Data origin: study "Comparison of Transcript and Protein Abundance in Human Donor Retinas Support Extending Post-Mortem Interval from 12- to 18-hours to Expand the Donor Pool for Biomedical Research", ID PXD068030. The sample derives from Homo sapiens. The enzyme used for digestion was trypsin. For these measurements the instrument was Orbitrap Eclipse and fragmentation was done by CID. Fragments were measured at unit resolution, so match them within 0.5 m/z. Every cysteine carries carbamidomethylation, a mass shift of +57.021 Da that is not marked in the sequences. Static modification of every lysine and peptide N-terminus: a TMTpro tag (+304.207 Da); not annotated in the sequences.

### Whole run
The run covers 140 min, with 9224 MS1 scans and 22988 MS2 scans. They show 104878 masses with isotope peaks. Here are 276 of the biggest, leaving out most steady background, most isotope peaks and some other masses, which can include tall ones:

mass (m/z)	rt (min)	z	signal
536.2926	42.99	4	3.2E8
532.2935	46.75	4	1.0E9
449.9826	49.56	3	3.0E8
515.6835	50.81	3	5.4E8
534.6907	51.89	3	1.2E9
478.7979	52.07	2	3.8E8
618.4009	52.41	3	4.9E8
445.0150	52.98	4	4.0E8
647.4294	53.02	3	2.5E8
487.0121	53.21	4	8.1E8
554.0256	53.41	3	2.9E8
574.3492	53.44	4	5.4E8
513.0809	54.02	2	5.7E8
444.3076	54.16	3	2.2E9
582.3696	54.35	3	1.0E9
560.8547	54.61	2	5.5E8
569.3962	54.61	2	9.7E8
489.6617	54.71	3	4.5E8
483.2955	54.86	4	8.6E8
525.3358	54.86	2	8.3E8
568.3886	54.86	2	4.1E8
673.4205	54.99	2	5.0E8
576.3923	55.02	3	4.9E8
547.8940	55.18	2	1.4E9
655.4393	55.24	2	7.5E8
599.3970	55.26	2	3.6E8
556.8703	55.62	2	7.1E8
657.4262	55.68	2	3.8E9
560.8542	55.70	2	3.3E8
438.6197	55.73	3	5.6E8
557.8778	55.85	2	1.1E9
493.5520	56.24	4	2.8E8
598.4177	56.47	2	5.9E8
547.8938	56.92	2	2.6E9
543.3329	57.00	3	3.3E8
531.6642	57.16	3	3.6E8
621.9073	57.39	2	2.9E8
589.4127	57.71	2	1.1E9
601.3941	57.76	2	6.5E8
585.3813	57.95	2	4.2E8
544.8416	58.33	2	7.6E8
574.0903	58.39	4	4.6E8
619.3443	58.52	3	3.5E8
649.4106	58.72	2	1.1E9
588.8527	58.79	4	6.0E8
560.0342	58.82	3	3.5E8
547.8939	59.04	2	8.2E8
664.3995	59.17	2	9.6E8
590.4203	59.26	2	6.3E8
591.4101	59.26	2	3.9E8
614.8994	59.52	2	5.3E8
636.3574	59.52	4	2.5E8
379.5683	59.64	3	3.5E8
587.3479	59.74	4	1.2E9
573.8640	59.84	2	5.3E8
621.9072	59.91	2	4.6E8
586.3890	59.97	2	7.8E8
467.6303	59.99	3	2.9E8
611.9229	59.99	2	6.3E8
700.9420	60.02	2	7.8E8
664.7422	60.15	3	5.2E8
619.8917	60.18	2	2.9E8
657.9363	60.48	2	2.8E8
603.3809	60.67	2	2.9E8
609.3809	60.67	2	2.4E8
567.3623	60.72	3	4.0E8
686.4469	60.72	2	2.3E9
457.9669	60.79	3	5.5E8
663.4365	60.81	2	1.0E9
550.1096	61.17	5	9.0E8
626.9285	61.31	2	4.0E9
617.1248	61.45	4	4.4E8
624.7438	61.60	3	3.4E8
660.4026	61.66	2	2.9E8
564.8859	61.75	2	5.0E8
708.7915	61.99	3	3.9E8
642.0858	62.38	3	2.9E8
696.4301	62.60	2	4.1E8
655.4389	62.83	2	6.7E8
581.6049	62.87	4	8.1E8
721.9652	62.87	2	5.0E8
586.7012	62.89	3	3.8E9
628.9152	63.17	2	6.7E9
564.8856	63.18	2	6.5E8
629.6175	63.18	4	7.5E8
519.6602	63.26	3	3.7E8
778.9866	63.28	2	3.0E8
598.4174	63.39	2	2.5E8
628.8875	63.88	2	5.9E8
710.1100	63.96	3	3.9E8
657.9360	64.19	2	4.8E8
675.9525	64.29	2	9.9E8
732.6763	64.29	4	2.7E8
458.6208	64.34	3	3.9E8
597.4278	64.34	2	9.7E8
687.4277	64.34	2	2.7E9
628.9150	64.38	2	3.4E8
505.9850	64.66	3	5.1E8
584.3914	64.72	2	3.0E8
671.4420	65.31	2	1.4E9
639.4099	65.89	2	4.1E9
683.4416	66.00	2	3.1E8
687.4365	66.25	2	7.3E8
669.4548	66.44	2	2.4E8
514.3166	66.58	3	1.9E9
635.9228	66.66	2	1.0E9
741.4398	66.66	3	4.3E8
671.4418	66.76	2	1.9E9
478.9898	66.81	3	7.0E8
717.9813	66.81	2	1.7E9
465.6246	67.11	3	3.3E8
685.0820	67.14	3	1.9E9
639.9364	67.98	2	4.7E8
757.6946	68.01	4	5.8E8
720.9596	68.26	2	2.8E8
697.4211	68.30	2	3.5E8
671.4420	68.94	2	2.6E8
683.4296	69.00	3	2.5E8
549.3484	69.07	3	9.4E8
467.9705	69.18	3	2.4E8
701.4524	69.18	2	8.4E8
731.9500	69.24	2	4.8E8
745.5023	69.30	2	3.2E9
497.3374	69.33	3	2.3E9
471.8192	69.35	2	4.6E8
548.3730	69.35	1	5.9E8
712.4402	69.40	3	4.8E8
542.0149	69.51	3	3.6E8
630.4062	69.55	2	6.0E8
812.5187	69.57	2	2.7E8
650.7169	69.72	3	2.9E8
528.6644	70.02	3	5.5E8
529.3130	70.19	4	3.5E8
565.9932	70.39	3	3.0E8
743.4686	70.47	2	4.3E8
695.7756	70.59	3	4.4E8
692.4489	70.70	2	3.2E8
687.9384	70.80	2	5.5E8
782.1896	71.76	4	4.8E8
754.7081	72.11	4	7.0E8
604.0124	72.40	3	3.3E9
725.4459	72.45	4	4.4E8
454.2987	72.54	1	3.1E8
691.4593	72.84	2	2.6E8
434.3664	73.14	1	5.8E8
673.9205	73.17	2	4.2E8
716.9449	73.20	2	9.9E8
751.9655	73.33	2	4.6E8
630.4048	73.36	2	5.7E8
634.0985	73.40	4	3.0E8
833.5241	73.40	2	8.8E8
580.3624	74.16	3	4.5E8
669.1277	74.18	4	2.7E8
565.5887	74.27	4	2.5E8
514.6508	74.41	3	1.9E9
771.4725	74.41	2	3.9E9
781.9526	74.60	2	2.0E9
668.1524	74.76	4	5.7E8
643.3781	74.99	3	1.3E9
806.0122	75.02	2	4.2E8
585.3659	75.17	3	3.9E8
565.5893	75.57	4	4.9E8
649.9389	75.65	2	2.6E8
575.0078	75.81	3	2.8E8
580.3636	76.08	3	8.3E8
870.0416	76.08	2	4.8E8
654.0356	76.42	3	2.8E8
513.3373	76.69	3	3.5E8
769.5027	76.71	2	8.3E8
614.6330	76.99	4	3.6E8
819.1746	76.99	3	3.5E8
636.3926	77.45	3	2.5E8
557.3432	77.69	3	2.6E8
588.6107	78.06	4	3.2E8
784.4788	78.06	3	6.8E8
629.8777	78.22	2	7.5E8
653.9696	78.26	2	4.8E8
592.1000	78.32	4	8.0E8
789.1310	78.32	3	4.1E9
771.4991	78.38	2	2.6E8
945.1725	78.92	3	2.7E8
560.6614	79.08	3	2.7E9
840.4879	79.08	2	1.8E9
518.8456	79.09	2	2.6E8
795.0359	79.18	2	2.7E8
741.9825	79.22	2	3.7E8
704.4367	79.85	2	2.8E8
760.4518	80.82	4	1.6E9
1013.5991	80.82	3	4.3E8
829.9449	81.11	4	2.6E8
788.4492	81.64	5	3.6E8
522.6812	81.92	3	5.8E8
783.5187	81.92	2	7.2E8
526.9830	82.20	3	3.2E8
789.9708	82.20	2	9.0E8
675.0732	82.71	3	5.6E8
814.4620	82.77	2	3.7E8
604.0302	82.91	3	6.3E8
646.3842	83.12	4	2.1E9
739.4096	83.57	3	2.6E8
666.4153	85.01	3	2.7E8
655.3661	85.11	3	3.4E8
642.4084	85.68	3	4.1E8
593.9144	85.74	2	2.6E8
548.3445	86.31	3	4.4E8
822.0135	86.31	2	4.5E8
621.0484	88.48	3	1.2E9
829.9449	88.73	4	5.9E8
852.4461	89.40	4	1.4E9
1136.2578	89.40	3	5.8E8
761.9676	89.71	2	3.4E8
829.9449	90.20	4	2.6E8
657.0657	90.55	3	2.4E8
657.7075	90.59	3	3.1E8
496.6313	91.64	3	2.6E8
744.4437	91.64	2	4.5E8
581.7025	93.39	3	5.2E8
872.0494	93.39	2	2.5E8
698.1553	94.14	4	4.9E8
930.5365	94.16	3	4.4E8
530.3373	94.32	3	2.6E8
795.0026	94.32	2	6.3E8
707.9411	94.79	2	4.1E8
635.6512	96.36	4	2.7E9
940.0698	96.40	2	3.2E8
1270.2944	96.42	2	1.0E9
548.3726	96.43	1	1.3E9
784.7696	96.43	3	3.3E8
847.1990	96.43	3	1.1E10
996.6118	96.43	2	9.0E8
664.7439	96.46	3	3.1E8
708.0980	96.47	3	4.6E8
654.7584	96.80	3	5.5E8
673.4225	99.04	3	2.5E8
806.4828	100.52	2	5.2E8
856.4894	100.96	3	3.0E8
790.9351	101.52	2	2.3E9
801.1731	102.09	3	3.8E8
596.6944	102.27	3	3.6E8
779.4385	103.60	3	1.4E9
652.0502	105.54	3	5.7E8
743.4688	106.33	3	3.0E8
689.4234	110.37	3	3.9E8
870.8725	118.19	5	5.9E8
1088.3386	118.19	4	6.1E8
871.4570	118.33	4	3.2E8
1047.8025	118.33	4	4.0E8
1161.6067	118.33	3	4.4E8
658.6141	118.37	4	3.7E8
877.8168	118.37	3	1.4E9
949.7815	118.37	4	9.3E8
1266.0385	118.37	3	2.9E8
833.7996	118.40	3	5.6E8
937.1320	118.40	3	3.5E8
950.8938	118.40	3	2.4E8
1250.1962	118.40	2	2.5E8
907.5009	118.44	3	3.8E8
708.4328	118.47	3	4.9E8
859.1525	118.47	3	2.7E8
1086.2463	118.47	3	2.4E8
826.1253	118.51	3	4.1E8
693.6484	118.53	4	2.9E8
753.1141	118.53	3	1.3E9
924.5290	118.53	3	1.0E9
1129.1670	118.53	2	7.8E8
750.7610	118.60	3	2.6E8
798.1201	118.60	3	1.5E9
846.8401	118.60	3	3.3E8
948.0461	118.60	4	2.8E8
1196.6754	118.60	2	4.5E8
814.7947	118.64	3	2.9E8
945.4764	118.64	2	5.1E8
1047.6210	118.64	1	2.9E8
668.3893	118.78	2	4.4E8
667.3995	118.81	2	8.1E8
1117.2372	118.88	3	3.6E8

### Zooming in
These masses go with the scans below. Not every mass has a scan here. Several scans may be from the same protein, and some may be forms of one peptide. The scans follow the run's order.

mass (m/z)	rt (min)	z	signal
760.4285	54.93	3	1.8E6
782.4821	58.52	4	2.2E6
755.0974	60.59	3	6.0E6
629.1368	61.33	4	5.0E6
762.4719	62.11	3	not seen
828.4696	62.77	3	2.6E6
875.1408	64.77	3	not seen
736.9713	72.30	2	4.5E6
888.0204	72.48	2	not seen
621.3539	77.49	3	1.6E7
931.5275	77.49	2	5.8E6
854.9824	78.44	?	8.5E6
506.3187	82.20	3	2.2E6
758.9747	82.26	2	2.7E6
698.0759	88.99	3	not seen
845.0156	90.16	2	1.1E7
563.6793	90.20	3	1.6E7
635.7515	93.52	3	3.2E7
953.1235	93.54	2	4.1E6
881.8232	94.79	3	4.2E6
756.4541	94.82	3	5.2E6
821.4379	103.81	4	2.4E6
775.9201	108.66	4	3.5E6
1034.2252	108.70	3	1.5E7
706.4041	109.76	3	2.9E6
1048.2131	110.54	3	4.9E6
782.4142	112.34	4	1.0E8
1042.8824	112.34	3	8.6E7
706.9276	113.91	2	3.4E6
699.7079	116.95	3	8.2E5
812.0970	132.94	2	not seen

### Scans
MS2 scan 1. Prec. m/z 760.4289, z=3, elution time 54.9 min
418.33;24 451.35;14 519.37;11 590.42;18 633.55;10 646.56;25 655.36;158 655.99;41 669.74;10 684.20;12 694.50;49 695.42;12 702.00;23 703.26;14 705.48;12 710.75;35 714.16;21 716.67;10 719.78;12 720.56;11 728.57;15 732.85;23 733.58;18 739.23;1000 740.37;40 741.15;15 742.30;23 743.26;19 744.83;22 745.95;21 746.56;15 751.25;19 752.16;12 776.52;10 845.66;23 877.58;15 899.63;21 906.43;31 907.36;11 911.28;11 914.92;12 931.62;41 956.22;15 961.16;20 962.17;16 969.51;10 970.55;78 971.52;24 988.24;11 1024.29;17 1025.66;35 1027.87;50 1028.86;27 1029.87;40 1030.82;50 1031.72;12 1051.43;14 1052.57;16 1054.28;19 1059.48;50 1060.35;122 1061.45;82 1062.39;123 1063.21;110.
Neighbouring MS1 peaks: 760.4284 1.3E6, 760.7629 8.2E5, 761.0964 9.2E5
Fragment assignments: 970.55: y5, 702.00: y6 2+ +K, 845.66: y8 2+ +WT, 931.62: y10 2+ +TA, 418.33: b1 +L, 655.36: b6 2+, 971.52: y5 iso1
Putative peptide: LTAWTKPDCM(+15.99)K
Match confidence: confident
Protein: Serpin B9 (SERPINB9, P50453)

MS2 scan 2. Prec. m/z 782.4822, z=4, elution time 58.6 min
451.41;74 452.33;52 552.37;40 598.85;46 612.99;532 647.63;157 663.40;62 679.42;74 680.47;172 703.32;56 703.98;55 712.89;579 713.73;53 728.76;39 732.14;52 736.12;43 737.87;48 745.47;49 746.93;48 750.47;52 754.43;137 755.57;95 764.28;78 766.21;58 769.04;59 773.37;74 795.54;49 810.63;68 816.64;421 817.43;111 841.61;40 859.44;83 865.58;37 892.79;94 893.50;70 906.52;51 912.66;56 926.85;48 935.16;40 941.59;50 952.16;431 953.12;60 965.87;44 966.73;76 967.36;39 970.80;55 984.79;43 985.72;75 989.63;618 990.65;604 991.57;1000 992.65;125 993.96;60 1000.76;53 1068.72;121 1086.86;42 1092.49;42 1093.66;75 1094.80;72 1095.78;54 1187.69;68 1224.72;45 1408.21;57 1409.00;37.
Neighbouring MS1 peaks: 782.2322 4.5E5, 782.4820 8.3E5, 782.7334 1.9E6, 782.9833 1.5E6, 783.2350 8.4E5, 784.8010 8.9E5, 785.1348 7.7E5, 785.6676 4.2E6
Fragment assignments: 451.41: y1 +K, 552.37: y2 +T, 680.47: y3 +Q, 795.54: y4 +D, 991.57: y6 +PV, 1187.69: y8 +PV, 952.16: y12 2+, 892.79: y16 3+, 679.42: b3 +FVQ, 612.99: b5 2+ +LK, 754.43: b8 2+ +PGE, 970.80: b9 2+ +K, 647.63: b9 3+, 1068.72: b11 2+ +PV, 712.89: b11 3+, 816.64: b14 3+ +PVD, 859.44: b15 3+ +Q, 663.40: y3-NH3, 992.65: y6 iso1
Putative peptide: FVQLKPGEKPVPVDQTK
Match confidence: confident
Protein: Mediator of RNA polymerase II transcription subunit 6 (MED6, O75586)

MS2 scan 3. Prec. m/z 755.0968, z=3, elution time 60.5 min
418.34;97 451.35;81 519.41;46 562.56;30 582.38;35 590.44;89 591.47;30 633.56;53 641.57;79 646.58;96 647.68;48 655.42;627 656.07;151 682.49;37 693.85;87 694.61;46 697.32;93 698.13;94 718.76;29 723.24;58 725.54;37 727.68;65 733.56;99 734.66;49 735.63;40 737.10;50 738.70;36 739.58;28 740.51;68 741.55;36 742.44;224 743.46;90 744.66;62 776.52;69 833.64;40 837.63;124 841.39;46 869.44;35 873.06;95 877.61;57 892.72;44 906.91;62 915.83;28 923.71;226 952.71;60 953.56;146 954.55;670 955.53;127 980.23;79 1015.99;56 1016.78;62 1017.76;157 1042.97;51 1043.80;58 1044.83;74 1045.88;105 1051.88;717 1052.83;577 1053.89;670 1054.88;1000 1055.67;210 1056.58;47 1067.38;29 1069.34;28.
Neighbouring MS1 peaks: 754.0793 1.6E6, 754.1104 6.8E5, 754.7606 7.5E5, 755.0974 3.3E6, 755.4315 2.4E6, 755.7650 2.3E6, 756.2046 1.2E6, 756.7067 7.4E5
Relative to scan 1, this peptide measures about 16.00 Da lighter. The peaks in common include scan 1's b1 and b6 2+. Moved by the same mass, divided by the ion's charge: that scan's y5 to 954.55, y6 2+ to 693.85, y8 2+ to 837.63, y10 2+ to 923.71.
Fragment assignments: 451.35: y1 +K, 582.38: y2 +M, 742.44: y3 +C, 954.55: y5 +PD, 693.85: y6 2+ +K, 837.63: y8 2+ +WT, 873.06: y9 2+ +A, 923.71: y10 2+ +T, 418.34: b1 +L, 519.41: b2 +T, 590.44: b3 +A, 776.52: b4 +W, 877.61: b5 +T, 655.42: b6 2+ +K, 646.58: b6-H2O 2+, 591.47: b3 iso1, 743.46: y3 iso1, 955.53: y5 iso1
Putative peptide: LTAWTKPDCMK
Match confidence: confident
Protein: Serpin B9 (SERPINB9, P50453)

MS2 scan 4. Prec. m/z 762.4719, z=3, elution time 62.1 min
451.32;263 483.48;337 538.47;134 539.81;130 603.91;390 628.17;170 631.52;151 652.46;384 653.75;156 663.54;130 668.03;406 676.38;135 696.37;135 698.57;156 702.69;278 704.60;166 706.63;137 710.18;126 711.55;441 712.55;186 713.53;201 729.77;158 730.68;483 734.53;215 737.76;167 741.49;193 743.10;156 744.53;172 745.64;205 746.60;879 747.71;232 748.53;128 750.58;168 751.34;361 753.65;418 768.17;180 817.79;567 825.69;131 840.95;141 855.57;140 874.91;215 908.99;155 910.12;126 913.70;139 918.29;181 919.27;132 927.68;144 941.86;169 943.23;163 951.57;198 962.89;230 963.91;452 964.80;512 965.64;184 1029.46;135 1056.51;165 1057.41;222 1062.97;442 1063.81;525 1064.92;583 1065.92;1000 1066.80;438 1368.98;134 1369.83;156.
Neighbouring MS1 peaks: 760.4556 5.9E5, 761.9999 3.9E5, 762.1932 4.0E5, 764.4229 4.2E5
Fragment assignments: 451.32: y1 +K, 538.47: y2 +S, 652.46: y3 +N, 751.34: y4 +V, 951.57: y6 +SL, 483.48: b3 2+ +LKD, 539.81: b4 2+ +L, 603.91: b5 2+ +Q, 668.03: b6 2+ +Q, 711.55: b7 2+ +S, 768.17: b8 2+ +L, 817.79: b9 2+ +V, 874.91: b10 2+ +N, 918.29: b11 2+ +S, 734.53: y4-NH3
Putative peptide: LKDLQQSLVNSK
Match confidence: confident
Protein: A-kinase anchor protein 9 (AKAP9, Q99996)

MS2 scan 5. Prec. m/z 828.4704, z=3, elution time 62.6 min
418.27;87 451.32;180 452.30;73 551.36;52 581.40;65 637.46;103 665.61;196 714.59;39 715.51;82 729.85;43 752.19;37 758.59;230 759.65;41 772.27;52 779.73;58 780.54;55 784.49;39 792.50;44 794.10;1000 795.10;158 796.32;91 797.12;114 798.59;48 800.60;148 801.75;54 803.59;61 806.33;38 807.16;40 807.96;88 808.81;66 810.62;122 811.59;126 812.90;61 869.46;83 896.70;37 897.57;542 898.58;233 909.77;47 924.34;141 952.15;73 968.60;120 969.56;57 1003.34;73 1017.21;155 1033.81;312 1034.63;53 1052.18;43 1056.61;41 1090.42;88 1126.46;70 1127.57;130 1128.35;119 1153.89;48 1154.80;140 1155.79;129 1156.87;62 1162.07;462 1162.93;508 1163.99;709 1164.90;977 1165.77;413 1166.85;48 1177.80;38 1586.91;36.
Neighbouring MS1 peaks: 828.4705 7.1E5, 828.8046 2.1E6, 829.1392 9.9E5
Fragment assignments: 451.32: y1 +K, 637.46: y2 +W, 800.60: y3 +Y, 897.57: y4 +P, 665.61: y5 2+ +K, 729.85: y6 2+ +E, 758.59: y7 2+ +G, 807.96: y8 2+ +V, 952.15: y10 2+ +CQ, 1033.81: y11 2+ +Y, 418.27: b1 +I, 581.40: b2 +Y, 869.46: b4 +CQ, 968.60: b5 +V, 1586.91: b8 +GEK, 794.10: b8 2+, 924.34: b10 2+ +PY, 1017.21: b11 2+ +W, 452.30: y1 iso1, 801.75: y3 iso1, 898.58: y4 iso1, 969.56: b5 iso1
Putative peptide: IYCQVGEKPYWK
Match confidence: confident
Protein: Thioredoxin domain-containing protein 17 (TXNDC17, Q9BRA2)

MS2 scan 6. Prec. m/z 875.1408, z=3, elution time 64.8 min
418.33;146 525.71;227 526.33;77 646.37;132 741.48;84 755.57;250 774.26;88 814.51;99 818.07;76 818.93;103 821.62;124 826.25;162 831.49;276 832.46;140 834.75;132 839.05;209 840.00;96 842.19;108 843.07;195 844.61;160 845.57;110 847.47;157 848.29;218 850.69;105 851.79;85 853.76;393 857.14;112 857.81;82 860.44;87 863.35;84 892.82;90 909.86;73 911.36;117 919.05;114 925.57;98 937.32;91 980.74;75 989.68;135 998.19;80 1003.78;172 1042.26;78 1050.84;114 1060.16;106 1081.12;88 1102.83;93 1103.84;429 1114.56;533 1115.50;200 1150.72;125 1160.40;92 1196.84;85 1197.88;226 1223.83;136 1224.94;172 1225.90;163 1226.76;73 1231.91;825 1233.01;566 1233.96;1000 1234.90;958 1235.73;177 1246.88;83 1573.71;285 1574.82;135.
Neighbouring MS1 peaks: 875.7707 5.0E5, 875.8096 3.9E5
Fragment assignments: 646.37: y5, 774.26: y6 +Q, 1114.56: y9 +PGW, 1573.71: y13, 1003.78: y14 2+ +K, 1060.16: y15 2+ +I, 1103.84: y16 2+ +S, 418.33: b1 +I, 1050.84: b4 +SIK, 526.33: b4 2+, 755.57: b8 2+, 925.57: b11 2+ +PGW, 989.68: b12 2+ +Q, 1231.91: b6-NH3, 980.74: b12-H2O 2+, 1115.50: y9 iso1, 1233.01: b6-NH3 iso1, 1574.82: y13 iso1
Putative peptide: ISIKPTCTPGWQGWNNR
Match confidence: confident
Protein: Calsyntenin-1 (CLSTN1, O94985)

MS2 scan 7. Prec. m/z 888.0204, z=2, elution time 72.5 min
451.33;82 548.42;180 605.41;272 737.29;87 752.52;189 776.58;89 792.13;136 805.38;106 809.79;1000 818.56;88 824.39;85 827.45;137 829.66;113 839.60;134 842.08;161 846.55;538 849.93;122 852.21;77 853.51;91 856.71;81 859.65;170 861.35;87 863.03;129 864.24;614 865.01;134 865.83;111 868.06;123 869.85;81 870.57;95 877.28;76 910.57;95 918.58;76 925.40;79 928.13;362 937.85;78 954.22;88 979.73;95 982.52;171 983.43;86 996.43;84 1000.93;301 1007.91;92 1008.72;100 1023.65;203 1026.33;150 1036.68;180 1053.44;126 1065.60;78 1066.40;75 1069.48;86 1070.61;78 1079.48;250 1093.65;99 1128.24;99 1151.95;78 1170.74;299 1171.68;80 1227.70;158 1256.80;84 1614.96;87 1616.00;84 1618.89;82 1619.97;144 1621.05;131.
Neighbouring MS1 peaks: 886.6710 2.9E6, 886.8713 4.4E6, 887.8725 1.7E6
Fragment assignments: 451.33: y1 +K, 548.42: y2 +P, 605.41: y3 +G, 752.52: y4 +F, 979.73: y6 +NL, 1093.65: y7 +N, 1256.80: y8 +Y, 910.57: b5, 1023.65: b6 +L, 1170.74: b7 +F, 1227.70: b8 +G, 1171.68: b7 iso1
Putative peptide: TLYNNLFGPK
Match confidence: probable
Protein: Transient receptor potential cation channel subfamily M member 1 (TRPM1, Q7Z4N2)

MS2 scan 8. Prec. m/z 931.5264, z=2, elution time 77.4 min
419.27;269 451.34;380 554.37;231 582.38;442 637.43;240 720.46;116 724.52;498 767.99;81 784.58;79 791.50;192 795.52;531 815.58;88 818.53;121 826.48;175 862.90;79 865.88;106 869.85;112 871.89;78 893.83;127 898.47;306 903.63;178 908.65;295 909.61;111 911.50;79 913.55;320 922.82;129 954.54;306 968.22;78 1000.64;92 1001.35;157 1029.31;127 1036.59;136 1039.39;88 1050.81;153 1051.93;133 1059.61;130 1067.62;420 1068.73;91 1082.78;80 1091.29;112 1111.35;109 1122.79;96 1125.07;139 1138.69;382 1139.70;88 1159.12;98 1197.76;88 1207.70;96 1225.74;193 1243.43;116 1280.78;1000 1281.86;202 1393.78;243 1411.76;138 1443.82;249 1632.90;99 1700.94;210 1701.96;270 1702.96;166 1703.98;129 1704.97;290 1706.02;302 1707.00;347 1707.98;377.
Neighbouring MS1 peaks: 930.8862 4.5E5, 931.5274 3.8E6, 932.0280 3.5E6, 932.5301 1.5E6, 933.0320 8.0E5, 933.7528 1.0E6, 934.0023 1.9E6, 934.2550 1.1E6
Fragment assignments: 451.34: y1 +K, 637.43: y2 +W, 724.52: y3 +S, 795.52: y4 +A, 908.65: y5 +I, 1036.59: y6 +Q, 1280.78: y8 +PF, 1443.82: y9 +Y, 419.27: b1 +N, 582.38: b2 +Y, 826.48: b4 +PF, 954.54: b5 +Q, 1067.62: b6 +I, 1138.69: b7 +A, 1225.74: b8 +S, 1411.76: b9 +W, 1207.70: b8-H2O, 1393.78: b9-H2O, 554.37: a2, 1197.76: a8, 922.82: parent-H2O 2+, 909.61: y5 iso1, 1068.73: b6 iso1, 1139.70: b7 iso1, 1281.86: y8 iso1
Putative peptide: NYPFQIASWK
Match confidence: confident
Protein: 4-trimethylaminobutyraldehyde dehydrogenase (ALDH9A1, P49189)

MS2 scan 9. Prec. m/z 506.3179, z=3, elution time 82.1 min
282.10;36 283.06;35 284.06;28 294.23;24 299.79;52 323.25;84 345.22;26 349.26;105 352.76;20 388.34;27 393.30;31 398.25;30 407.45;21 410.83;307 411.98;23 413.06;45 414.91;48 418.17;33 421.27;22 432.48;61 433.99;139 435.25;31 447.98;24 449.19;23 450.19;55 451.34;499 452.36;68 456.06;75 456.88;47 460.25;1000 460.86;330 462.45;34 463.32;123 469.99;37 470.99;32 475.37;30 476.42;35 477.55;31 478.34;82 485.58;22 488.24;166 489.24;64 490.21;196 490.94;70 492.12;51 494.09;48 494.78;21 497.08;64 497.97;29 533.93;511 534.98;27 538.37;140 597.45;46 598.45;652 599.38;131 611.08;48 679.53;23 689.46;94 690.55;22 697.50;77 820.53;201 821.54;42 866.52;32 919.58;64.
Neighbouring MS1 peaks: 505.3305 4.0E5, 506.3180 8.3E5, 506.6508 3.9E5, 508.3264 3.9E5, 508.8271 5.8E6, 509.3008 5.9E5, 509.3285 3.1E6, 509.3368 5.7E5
Fragment assignments: 451.34: y1 +K, 538.37: y2 +S, 866.52: b5, 433.99: b5 2+, 490.21: b6 2+ +L
Putative peptide: FPFVALSK
Match confidence: probable
Protein: Alkaline phosphatase, tissue-nonspecific isozyme (ALPL, P05186)

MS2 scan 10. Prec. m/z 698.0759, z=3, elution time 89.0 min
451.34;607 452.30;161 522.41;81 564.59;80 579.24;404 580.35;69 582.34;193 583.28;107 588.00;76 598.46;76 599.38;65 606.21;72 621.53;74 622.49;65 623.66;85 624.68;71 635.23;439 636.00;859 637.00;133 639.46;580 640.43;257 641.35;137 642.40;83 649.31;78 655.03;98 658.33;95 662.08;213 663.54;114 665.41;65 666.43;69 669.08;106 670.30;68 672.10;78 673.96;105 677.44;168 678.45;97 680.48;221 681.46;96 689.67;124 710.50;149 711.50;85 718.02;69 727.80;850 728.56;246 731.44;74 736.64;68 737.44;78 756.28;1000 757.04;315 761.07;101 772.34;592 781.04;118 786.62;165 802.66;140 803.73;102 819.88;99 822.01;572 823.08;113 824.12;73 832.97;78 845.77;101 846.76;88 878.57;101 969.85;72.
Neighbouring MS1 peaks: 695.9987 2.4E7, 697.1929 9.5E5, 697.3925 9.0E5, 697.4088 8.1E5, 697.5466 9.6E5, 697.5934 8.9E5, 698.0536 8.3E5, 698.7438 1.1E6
Fragment assignments: 451.34: y1 +K, 582.34: y2 +M, 639.46: y3 +G, 710.50: y4 +A, 635.23: b9 2+, 727.80: b11 2+ +IA, 579.24: y8 2+ or b8 2+, 756.28: b12 2+ or y12 2+, 452.30: y1 iso1, 640.43: y3 iso1, 711.50: y4 iso1
Putative peptide: LYAGQVGYLIAGMK
Match confidence: confident
Protein: Translation factor GUF1, mitochondrial (GUF1, Q8N442)

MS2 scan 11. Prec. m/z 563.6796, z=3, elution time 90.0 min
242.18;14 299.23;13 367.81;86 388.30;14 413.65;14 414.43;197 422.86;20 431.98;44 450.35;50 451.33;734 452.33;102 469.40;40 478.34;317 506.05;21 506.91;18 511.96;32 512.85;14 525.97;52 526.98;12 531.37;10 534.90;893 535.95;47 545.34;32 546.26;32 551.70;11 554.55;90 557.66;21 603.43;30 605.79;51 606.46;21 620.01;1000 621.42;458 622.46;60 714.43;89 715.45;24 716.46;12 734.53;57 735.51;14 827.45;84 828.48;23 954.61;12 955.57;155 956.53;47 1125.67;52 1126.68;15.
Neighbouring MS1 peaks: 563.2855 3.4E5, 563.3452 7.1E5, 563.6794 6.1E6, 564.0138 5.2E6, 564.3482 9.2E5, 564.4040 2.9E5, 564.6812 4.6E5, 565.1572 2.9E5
Fragment assignments: 451.33: y1 +K, 621.42: y3 +GI, 734.53: y4 +L, 367.81: y4 2+, 431.98: y5 2+ +Q, 714.43: b3 +FFD, 827.45: b4 +I, 414.43: b4 2+, 955.57: b5 +Q, 478.34: b5 2+, 534.90: b6 2+ +L, 1125.67: b7 +G, 620.01: b8 2+ +I, 603.43: y3-H2O, 422.86: y5-H2O 2+, 469.40: b5-H2O 2+, 525.97: b6-H2O 2+, 554.55: b7-H2O 2+, 557.66: parent-H2O 3+, 622.46: y3 iso1, 715.45: b3 iso1, 735.51: y4 iso1, 828.48: b4 iso1, 956.53: b5 iso1, 1126.68: b7 iso1
Putative peptide: FFDIQLGIK
Match confidence: confident
Protein: Mammalian ependymin-related protein 1 (EPDR1, Q9UM22)

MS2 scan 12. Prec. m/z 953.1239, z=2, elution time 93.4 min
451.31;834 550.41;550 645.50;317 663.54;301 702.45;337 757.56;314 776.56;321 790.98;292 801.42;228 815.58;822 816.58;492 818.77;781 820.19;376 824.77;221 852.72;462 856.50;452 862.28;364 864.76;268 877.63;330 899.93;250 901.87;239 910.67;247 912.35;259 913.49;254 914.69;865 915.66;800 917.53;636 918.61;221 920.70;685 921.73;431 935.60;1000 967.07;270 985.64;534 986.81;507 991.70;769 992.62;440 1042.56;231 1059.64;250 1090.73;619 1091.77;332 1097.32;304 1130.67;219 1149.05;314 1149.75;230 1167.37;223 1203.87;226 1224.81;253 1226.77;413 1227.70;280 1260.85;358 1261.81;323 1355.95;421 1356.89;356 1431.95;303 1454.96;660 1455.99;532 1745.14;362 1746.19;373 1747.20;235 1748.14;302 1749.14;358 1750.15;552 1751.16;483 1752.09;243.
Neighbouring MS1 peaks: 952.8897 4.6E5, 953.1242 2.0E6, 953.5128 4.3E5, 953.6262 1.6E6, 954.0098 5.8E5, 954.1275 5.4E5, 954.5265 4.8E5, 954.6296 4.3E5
Fragment assignments: 451.31: y1 +K, 550.41: y2 +V, 663.54: y3 +L, 776.56: y4 +L, 920.70: y6 +GS, 991.70: y7 +A, 1090.73: y8 +V, 1203.87: y9 +I, 1260.85: y10 +G, 645.50: b4, 702.45: b5 +G, 815.58: b6 +I, 914.69: b7 +V, 985.64: b8 +A, 1042.56: b9 +G, 1355.95: b12 +SLL, 1454.96: b13 +V, 1224.81: b11-H2O, 816.58: b6 iso1, 921.73: y6 iso1, 992.62: y7 iso1, 1091.77: y8 iso1, 1261.81: y10 iso1, 1356.89: b12 iso1, 1455.99: b13 iso1
Putative peptide: GLGLGIVAGSLLVK
Match confidence: confident
Protein: Mannose-P-dolichol utilization defect 1 protein (MPDU1, O75352)

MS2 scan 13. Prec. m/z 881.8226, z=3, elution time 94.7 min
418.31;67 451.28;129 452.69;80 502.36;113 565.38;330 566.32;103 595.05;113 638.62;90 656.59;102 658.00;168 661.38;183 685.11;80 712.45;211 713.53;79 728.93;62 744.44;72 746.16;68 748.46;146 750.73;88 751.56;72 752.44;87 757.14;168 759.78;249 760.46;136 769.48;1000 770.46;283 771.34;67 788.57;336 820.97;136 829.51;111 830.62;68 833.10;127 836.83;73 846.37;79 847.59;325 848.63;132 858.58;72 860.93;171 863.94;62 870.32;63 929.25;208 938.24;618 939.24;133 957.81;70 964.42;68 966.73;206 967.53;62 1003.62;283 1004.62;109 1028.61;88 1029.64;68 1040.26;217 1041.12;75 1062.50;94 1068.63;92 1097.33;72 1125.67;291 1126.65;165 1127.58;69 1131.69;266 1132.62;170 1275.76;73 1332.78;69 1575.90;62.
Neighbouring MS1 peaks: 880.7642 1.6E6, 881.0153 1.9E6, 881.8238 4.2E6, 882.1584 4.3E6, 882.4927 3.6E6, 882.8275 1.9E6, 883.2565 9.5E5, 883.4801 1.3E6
Fragment assignments: 451.28: y1 +K, 565.38: y2 +N, 712.45: y3 +F, 769.48: y4 +G, 1068.63: y6 +WL, 1125.67: y7 +G, 656.59: y8 2+ +W, 685.11: y9 2+ +G, 757.14: y11 2+ +GS, 820.97: y12 2+ +Q, 418.31: b1 +L, 661.38: b4 +TAA, 748.46: b5 +S, 847.59: b6 +V, 1003.62: b8 +GV, 1131.69: b9 +Q, 595.05: b10 2+ +G, 1275.76: b11 +S, 638.62: b11 2+, 1332.78: b12 +G, 759.78: b13 2+ +W, 1575.90: b14 +G, 788.57: b14 2+, 938.24: b16 2+ +WL, 966.73: b17 2+ +G, 1040.26: b18 2+ +F, 1097.33: b19 2+ +N, 752.44: y4-NH3, 829.51: b6-H2O, 658.00: b12-H2O 2+, 929.25: b16-H2O 2+, 502.36: b8 2+ or b2-NH3, 566.32: y2 iso1, 713.53: y3 iso1, 770.46: y4 iso1, 830.62: b6-H2O iso1, 848.63: b6 iso1, 1004.62: b8 iso1, 1126.65: y7 iso1, 1132.62: b9 iso1
Putative peptide: LTAASVGVQGSGWGWLGFNK
Match confidence: confident
Protein: Superoxide dismutase [Mn], mitochondrial (SOD2, P04179)

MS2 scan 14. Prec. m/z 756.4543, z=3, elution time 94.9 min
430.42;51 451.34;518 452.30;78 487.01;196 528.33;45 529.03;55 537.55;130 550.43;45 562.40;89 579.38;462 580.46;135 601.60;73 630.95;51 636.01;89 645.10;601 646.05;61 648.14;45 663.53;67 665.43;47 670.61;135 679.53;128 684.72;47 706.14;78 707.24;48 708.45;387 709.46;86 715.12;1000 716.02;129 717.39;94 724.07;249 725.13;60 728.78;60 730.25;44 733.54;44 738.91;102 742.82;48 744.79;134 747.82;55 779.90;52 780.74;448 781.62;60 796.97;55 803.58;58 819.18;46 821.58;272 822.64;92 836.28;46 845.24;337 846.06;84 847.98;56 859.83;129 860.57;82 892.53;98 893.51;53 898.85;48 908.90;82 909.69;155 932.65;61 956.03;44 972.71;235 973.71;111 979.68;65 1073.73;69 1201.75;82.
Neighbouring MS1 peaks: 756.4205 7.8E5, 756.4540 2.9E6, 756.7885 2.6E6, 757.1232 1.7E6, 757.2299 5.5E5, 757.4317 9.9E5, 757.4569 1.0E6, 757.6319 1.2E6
Fragment assignments: 451.34: y1 +K, 579.38: y2 +Q, 708.45: y3 +E, 821.58: y4 +L, 892.53: y5 +A, 979.68: y6 +S, 972.71: b6, 487.01: b6 2+, 1073.73: b7 +T, 537.55: b7 2+, 1201.75: b8 +Q, 645.10: b9 2+ +S, 724.07: b11 2+ +SA, 780.74: b12 2+ +L, 845.24: b13 2+ +E, 908.90: b14 2+ +Q, 562.40: y2-NH3, 803.58: y4-H2O, 528.33: b7-H2O 2+, 636.01: b9-H2O 2+, 679.53: b10-H2O 2+, 715.12: b11-H2O 2+, 452.30: y1 iso1, 580.46: y2 iso1, 709.46: y3 iso1, 822.64: y4 iso1, 893.51: y5 iso1, 973.71: b6 iso1
Putative peptide: SLLQLITQSSALEQK
Match confidence: confident
Protein: DNA ligase 4 (LIG4, P49917)

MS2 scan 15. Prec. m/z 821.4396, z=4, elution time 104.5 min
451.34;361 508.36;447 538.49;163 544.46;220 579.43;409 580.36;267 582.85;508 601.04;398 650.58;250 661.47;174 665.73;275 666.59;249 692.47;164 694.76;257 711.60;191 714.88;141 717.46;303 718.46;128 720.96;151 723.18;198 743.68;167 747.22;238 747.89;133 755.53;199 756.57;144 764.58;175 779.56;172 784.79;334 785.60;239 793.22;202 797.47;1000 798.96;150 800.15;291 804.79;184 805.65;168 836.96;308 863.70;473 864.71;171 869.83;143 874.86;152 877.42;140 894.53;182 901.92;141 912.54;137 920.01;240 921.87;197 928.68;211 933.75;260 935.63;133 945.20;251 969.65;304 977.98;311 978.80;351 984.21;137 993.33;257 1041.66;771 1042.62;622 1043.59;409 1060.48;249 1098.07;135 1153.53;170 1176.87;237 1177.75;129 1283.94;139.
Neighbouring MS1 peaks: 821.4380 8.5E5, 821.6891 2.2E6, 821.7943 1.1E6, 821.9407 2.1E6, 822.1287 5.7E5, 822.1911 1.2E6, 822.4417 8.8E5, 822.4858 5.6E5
Fragment assignments: 451.34: y1 +K, 717.46: y3 +HE, 779.56: y10 2+, 978.80: y14 2+, 1060.48: y15 2+ +Y, 582.85: b7 2+, 720.96: b9 2+ +YL, 764.58: b10 2+ +S, 863.70: b12 2+ +VV, 920.01: b13 2+ +L, 1098.07: b16 2+ +NQL, 1283.94: b19 2+ +CVL, 912.54: y5-NH3, 661.47: a3, 718.46: y3 iso1
Putative peptide: RMPCAEDYLSVVLNQLCVLHEK
Match confidence: confident
Protein: Albumin (ALB, P02768)

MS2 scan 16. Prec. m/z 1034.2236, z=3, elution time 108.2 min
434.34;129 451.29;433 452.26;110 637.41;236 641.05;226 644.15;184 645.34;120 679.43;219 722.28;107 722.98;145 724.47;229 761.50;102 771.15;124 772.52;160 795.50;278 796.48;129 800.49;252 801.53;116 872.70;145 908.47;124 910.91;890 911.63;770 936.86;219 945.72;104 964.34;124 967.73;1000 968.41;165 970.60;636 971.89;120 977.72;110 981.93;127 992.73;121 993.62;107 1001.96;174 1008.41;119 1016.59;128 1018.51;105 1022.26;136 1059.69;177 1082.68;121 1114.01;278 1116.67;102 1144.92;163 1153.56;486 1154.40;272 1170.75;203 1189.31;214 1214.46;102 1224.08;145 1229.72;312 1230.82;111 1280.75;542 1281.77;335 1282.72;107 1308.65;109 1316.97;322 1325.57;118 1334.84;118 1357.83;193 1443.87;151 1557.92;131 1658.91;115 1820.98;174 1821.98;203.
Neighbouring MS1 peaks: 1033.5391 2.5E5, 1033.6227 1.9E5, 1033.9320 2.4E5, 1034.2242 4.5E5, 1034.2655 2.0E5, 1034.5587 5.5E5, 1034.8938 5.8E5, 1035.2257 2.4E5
Compared with scan 8, this peptide measures about 1238.61 Da heavier. Shared peaks include that scan's y1, y2, y3, y4, y8 and y9. Shifted by that mass: scan 8's b2 to 1820.98 (b14 here).
Fragment assignments: 451.29: y1 +K, 637.41: y2 +W, 724.47: y3 +S, 795.50: y4 +A, 1280.75: y8, 641.05: y8 2+, 1443.87: y9 +Y, 1557.92: y10 +N, 872.70: y11 2+ +W, 936.86: y13 2+ +GA, 800.49: b5, 1059.69: b7 +CV, 1116.67: b8 +G, 1229.72: b9 +I, 1357.83: b11 +GA, 679.43: b11 2+, 1820.98: b14 +WNY, 910.91: b14 2+, 1153.56: b18 2+, 1189.31: b19 2+ +A, 1316.97: b21-H2O 2+, 434.34: b1 or y1-NH3, 772.52: b12 2+ or a5, 908.47: y12 2+ or y5, 452.26: y1 iso1, 796.48: y4 iso1, 801.53: b5 iso1, 1230.82: b9 iso1, 1281.77: y8 iso1, 1821.98: b14 iso1
Putative peptide: EPLGVCVGIGAWNYPFQIASWK
Match confidence: confident
Protein: 4-trimethylaminobutyraldehyde dehydrogenase (ALDH9A1, P49189)

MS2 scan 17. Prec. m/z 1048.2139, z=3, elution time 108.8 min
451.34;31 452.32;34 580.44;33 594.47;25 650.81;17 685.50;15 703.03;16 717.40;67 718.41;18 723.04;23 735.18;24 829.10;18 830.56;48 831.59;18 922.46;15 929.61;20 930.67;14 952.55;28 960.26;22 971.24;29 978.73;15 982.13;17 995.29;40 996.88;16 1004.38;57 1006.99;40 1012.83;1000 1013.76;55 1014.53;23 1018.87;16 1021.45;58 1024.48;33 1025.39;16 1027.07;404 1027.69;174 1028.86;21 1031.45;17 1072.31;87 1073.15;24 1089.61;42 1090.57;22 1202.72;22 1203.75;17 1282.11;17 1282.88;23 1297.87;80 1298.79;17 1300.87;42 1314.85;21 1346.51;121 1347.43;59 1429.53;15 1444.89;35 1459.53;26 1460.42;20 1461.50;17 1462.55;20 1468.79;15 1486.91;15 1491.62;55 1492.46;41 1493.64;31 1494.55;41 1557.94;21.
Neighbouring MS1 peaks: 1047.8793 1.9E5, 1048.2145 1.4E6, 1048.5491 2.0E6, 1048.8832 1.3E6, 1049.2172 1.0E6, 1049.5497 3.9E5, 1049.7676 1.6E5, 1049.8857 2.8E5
Fragment assignments: 451.34: y1 +K, 580.44: y2 +E, 717.40: y3 +H, 830.56: y4 +L, 929.61: y5 +V, 1089.61: y6 +C, 1202.72: y7 +L, 1444.89: y9 +NQ, 723.04: y9 2+, 1557.94: y10 +L, 1297.87: y19 2+, 452.32: b1 +M(+15.99), 1024.48: b6, 971.24: b14 2+, 1027.07: b15 2+ +L, 1346.51: y20 2+ or b20 2+, 718.41: y3 iso1, 831.59: y4 iso1, 930.67: y5 iso1, 1025.39: b6 iso1, 1090.57: y6 iso1, 1203.75: y7 iso1
Putative peptide: M(+15.99)PCAEDYLSVVLNQLCVLHEK
Match confidence: confident
Protein: Albumin (ALB, P02768)

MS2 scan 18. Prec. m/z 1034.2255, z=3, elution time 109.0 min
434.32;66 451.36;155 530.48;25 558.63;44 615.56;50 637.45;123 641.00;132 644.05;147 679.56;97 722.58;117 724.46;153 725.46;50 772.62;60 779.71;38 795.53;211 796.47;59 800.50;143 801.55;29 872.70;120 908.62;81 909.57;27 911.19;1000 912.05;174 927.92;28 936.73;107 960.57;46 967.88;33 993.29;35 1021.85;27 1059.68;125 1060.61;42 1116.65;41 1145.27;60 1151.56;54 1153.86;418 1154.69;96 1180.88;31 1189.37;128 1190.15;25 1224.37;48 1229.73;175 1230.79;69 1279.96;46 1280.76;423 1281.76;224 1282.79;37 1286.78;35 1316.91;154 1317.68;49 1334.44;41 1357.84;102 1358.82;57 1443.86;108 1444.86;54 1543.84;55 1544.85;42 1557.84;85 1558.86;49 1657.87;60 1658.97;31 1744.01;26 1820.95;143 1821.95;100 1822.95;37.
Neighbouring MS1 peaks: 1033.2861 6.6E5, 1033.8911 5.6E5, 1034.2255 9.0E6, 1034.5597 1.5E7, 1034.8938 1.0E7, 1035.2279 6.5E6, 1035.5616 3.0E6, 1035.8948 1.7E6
Same precursor as scan 16. Recurring here: scan 16's y3, y4, y8, y8 2+, y9, y10, y11 2+ and y13 2+.
Fragment assignments: 451.36: y1 +K, 637.45: y2 +W, 724.46: y3 +S, 795.53: y4 +A, 908.62: y5 +I, 1280.76: y8 +PFQ, 641.00: y8 2+, 1443.86: y9 +Y, 722.58: y9 2+, 1557.84: y10 +N, 1744.01: y11 +W, 872.70: y11 2+, 936.73: y13 2+ +GA, 993.29: y14 2+ +I, 1021.85: y15 2+ +G, 1334.44: y21 2+, 434.32: b1 +E, 800.50: b5, 960.57: b6 +C, 1059.68: b7 +V, 1116.65: b8 +G, 1229.73: b9 +I, 1286.78: b10 +G, 644.05: b10 2+, 1357.84: b11 +A, 679.56: b11 2+, 1543.84: b12 +W, 1657.87: b13 +N, 1820.95: b14 +Y, 911.19: b14 2+, 1153.86: b18 2+, 1189.37: b19 2+ +A, 1316.91: b21-H2O 2+, 725.46: y3 iso1, 796.47: y4 iso1, 801.55: b5 iso1, 909.57: y5 iso1, 1060.61: b7 iso1, 1230.79: b9 iso1, 1281.76: y8 iso1, 1358.82: b11 iso1, 1444.86: y9 iso1, 1544.85: b12 iso1, 1558.86: y10 iso1, 1658.97: b13 iso1, 1821.95: b14 iso1
Putative peptide: EPLGVCVGIGAWNYPFQIASWK
Match confidence: confident
Protein: 4-trimethylaminobutyraldehyde dehydrogenase (ALDH9A1, P49189)

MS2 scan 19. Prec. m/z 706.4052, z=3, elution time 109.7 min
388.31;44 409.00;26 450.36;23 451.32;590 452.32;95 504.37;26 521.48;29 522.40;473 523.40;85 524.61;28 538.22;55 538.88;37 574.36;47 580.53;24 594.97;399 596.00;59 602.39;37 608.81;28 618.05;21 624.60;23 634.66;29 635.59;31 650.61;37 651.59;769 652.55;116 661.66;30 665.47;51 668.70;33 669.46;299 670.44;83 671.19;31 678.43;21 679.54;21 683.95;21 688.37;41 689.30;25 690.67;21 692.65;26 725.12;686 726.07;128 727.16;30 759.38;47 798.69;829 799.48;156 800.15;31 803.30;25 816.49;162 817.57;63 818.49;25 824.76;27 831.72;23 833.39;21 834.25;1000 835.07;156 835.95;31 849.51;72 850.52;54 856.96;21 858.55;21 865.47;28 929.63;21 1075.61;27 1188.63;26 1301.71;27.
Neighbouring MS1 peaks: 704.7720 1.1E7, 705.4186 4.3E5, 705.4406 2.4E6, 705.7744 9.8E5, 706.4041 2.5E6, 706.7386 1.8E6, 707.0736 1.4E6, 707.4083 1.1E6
Fragment assignments: 451.32: y1 +K, 522.40: y2 +A, 669.46: y3 +F, 816.49: y4 +F, 929.63: y5 +L, 849.51: b4, 1075.61: b6 +PE, 1188.63: b7 +L, 594.97: b7 2+, 1301.71: b8 +L, 651.59: b8 2+, 725.12: b9 2+ +F, 798.69: b10 2+ +F, 834.25: b11 2+ +A, 504.37: y2-H2O, 452.32: y1 iso1, 523.40: y2 iso1, 817.57: y4 iso1
Putative peptide: YFYAPELLFFAK
Match confidence: confident
Protein: Albumin (ALB, P02768)

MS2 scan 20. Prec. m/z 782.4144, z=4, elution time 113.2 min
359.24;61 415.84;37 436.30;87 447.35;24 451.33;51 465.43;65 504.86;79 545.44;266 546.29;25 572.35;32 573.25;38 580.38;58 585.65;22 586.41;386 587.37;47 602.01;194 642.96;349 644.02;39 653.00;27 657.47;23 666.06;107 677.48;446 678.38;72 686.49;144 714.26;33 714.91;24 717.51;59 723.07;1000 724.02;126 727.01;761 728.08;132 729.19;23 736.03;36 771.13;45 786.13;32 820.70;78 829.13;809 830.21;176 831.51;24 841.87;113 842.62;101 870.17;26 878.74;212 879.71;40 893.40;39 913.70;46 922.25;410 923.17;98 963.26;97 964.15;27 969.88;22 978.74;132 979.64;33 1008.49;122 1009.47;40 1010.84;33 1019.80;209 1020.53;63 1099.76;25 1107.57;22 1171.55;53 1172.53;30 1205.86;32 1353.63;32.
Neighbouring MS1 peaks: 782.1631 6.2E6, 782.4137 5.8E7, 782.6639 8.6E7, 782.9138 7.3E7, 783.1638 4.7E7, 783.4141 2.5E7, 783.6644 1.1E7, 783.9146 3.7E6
Against scan 17, the neutral mass is about 15.99 Da lighter. The peaks in common include scan 17's y1, y2, y3 and y9 2+. Shifted by that mass, divided by the ion's charge: scan 17's b1 to 436.30, b6 to 1008.49, b14 2+ to 963.26.
Fragment assignments: 451.33: y1 +K, 580.38: y2 +E, 717.51: y3 +H, 415.84: y4 2+ +L, 465.43: y5 2+ +V, 545.44: y6 2+ +C, 602.01: y7 2+ +L, 666.06: y8 2+ +Q, 723.07: y9 2+ +N, 829.13: y11 2+ +VL, 878.74: y12 2+ +V, 922.25: y13 2+ +S, 978.74: y14 2+ +L, 436.30: b1 +M, 893.40: b5, 1008.49: b6 +D, 1171.55: b7 +Y, 642.96: b8 2+ +L, 686.49: b9 2+ +S, 736.03: b10 2+ +V, 841.87: b12 2+ +VL, 963.26: b14 2+ +NQ, 1019.80: b15 2+ +L, 1099.76: b16 2+ +C, 1205.86: b18 2+ +VL, 1353.63: b9-H2O, 727.01: b10-H2O 2+, 586.41: y12 3+ or b7 2+, 1009.47: b6 iso1, 1172.53: b7 iso1
Putative peptide: MPCAEDYLSVVLNQLCVLHEK
Match confidence: confident
Protein: Albumin (ALB, P02768)

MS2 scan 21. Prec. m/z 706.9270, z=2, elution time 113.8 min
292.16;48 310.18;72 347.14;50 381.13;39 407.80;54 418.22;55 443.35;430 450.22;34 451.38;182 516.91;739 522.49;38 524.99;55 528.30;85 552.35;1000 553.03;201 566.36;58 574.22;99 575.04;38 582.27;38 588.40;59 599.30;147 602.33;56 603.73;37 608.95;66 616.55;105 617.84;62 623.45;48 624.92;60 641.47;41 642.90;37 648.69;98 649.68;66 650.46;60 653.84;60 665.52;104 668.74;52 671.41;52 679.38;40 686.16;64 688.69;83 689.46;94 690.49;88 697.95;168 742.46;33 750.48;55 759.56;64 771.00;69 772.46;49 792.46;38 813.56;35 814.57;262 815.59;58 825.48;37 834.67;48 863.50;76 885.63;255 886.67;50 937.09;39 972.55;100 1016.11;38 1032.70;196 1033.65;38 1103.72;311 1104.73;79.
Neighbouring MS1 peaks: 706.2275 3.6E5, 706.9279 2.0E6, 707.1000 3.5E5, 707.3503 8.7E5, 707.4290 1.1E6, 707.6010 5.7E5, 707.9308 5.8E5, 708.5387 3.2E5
Fragment assignments: 310.18: y2 +QY, 381.13: y3 +A, 528.30: y4 +F, 599.30: y5 +A, 825.48: y7 +LI, 588.40: b3 +ALV, 814.57: b5 +LI, 885.63: b6 +A, 1032.70: b7 +F, 1103.72: b8 +A, 292.16: y2-H2O, 582.27: y5-NH3, 697.95: parent-H2O 2+, 815.59: b5 iso1, 886.67: b6 iso1, 1033.65: b7 iso1, 1104.73: b8 iso1
Putative peptide: ALVLIAFAQY
Match confidence: confident
Protein: Albumin (ALB, P02768)

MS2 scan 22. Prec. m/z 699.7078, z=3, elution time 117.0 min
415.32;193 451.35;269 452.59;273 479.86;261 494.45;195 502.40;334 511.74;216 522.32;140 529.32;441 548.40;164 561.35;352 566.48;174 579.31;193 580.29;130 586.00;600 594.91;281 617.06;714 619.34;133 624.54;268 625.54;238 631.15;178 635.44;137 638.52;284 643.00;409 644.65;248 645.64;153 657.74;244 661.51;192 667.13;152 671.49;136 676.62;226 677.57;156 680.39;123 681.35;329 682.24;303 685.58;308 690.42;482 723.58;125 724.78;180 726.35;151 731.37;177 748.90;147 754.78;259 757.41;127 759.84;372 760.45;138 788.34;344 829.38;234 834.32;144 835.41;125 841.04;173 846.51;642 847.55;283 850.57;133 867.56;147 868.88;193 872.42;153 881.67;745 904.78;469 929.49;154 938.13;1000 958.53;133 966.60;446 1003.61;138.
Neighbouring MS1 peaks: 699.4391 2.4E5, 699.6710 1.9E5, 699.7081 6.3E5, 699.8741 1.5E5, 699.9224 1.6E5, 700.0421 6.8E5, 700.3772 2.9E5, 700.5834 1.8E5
Relative to scan 13, the neutral mass is about 546.34 Da lighter. Recurring here: that scan's b4, b8, b10 2+, b11 2+, b13 2+ and b16 2+. Shifted by that mass: that scan's y6 to 522.32 (y4 here), y7 to 579.31 (y5 here).
Fragment assignments: 522.32: y4, 579.31: y5 +G, 661.51: b4, 904.78: b7 +SVG, 1003.61: b8 +V, 566.48: b9 2+ +Q, 594.91: b10 2+ +G, 638.52: b11 2+ +S, 667.13: b12 2+ +G, 759.84: b13 2+ +W, 881.67: b15 2+ +GW, 938.13: b16 2+ +L, 561.35: y5-H2O, 586.00: b10-H2O 2+, 966.60: y9 or b17 2+
Putative peptide: LTAASVGVQGSGWGWLGF
Match confidence: probable
Protein: Superoxide dismutase [Mn], mitochondrial (SOD2, P04179)

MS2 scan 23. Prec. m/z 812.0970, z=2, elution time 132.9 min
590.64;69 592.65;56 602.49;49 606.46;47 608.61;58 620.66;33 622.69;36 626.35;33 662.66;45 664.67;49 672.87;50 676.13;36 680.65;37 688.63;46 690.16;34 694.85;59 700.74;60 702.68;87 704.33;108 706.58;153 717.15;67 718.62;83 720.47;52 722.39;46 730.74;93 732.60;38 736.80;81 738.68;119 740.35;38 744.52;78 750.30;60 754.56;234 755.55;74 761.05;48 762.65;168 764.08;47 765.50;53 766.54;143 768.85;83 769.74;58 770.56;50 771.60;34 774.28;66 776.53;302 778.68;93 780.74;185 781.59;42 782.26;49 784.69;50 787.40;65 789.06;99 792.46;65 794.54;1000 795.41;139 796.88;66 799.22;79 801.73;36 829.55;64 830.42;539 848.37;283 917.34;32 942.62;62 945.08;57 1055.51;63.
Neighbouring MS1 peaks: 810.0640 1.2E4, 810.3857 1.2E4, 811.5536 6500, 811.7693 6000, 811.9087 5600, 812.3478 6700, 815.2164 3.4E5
Fragment assignments: none
Putative peptide: unassigned

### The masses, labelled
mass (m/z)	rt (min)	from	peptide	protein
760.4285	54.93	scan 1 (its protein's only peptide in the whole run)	LTAWTKPDCM(+15.99)K	SERPINB9 (rests on one peptide)
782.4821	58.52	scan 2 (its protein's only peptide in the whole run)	FVQLKPGEKPVPVDQTK	MED6 (rests on one peptide)
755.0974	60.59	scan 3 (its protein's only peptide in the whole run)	LTAWTKPDCMK	SERPINB9 (rests on one peptide)
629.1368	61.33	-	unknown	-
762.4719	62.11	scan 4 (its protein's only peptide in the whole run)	LKDLQQSLVNSK	AKAP9 (rests on one peptide)
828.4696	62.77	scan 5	IYCQVGEKPYWK	TXNDC17
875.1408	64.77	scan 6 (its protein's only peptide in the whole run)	ISIKPTCTPGWQGWNNR	CLSTN1 (rests on one peptide)
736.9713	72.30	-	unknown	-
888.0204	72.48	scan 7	TLYNNLFGPK	TRPM1
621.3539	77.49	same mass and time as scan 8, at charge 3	NYPFQIASWK	ALDH9A1
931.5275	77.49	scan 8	NYPFQIASWK	ALDH9A1
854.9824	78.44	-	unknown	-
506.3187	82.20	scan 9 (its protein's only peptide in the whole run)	FPFVALSK	ALPL (rests on one peptide)
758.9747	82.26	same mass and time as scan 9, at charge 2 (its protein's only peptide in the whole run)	FPFVALSK	ALPL (rests on one peptide)
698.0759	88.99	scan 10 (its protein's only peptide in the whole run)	LYAGQVGYLIAGMK	GUF1 (rests on one peptide)
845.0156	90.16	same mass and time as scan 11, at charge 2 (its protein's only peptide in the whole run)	FFDIQLGIK	EPDR1 (rests on one peptide)
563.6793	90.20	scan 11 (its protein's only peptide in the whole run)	FFDIQLGIK	EPDR1 (rests on one peptide)
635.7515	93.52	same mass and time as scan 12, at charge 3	GLGLGIVAGSLLVK	MPDU1
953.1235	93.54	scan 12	GLGLGIVAGSLLVK	MPDU1
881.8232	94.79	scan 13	LTAASVGVQGSGWGWLGFNK	SOD2
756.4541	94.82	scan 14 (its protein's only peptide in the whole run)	SLLQLITQSSALEQK	LIG4 (rests on one peptide)
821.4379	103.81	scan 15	RMPCAEDYLSVVLNQLCVLHEK	ALB
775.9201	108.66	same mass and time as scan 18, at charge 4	EPLGVCVGIGAWNYPFQIASWK	ALDH9A1
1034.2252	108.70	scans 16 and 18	EPLGVCVGIGAWNYPFQIASWK	ALDH9A1
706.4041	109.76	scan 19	YFYAPELLFFAK	ALB
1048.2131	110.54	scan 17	M(+15.99)PCAEDYLSVVLNQLCVLHEK	ALB
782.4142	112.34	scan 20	MPCAEDYLSVVLNQLCVLHEK	ALB
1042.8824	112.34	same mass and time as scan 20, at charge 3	MPCAEDYLSVVLNQLCVLHEK	ALB
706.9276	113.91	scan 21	ALVLIAFAQY	ALB
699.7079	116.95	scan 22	LTAASVGVQGSGWGWLGF	SOD2
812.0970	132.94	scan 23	unknown	-

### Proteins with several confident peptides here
- Scans 8, 16 and 18: 2 peptides of 4-trimethylaminobutyraldehyde dehydrogenase (ALDH9A1, P49189). These scans cover residues 145-166 of its 494 residues.
- Scans 13 and 22: 2 peptides of Superoxide dismutase [Mn], mitochondrial (SOD2, P04179). These scans cover residues 135-154 of its 222 residues.
- Scans 15, 17, 19, 20 and 21: 4 peptides of Albumin (ALB, P02768). These scans cover residues 45-54, 172-183 and 469-490 of its 609 residues.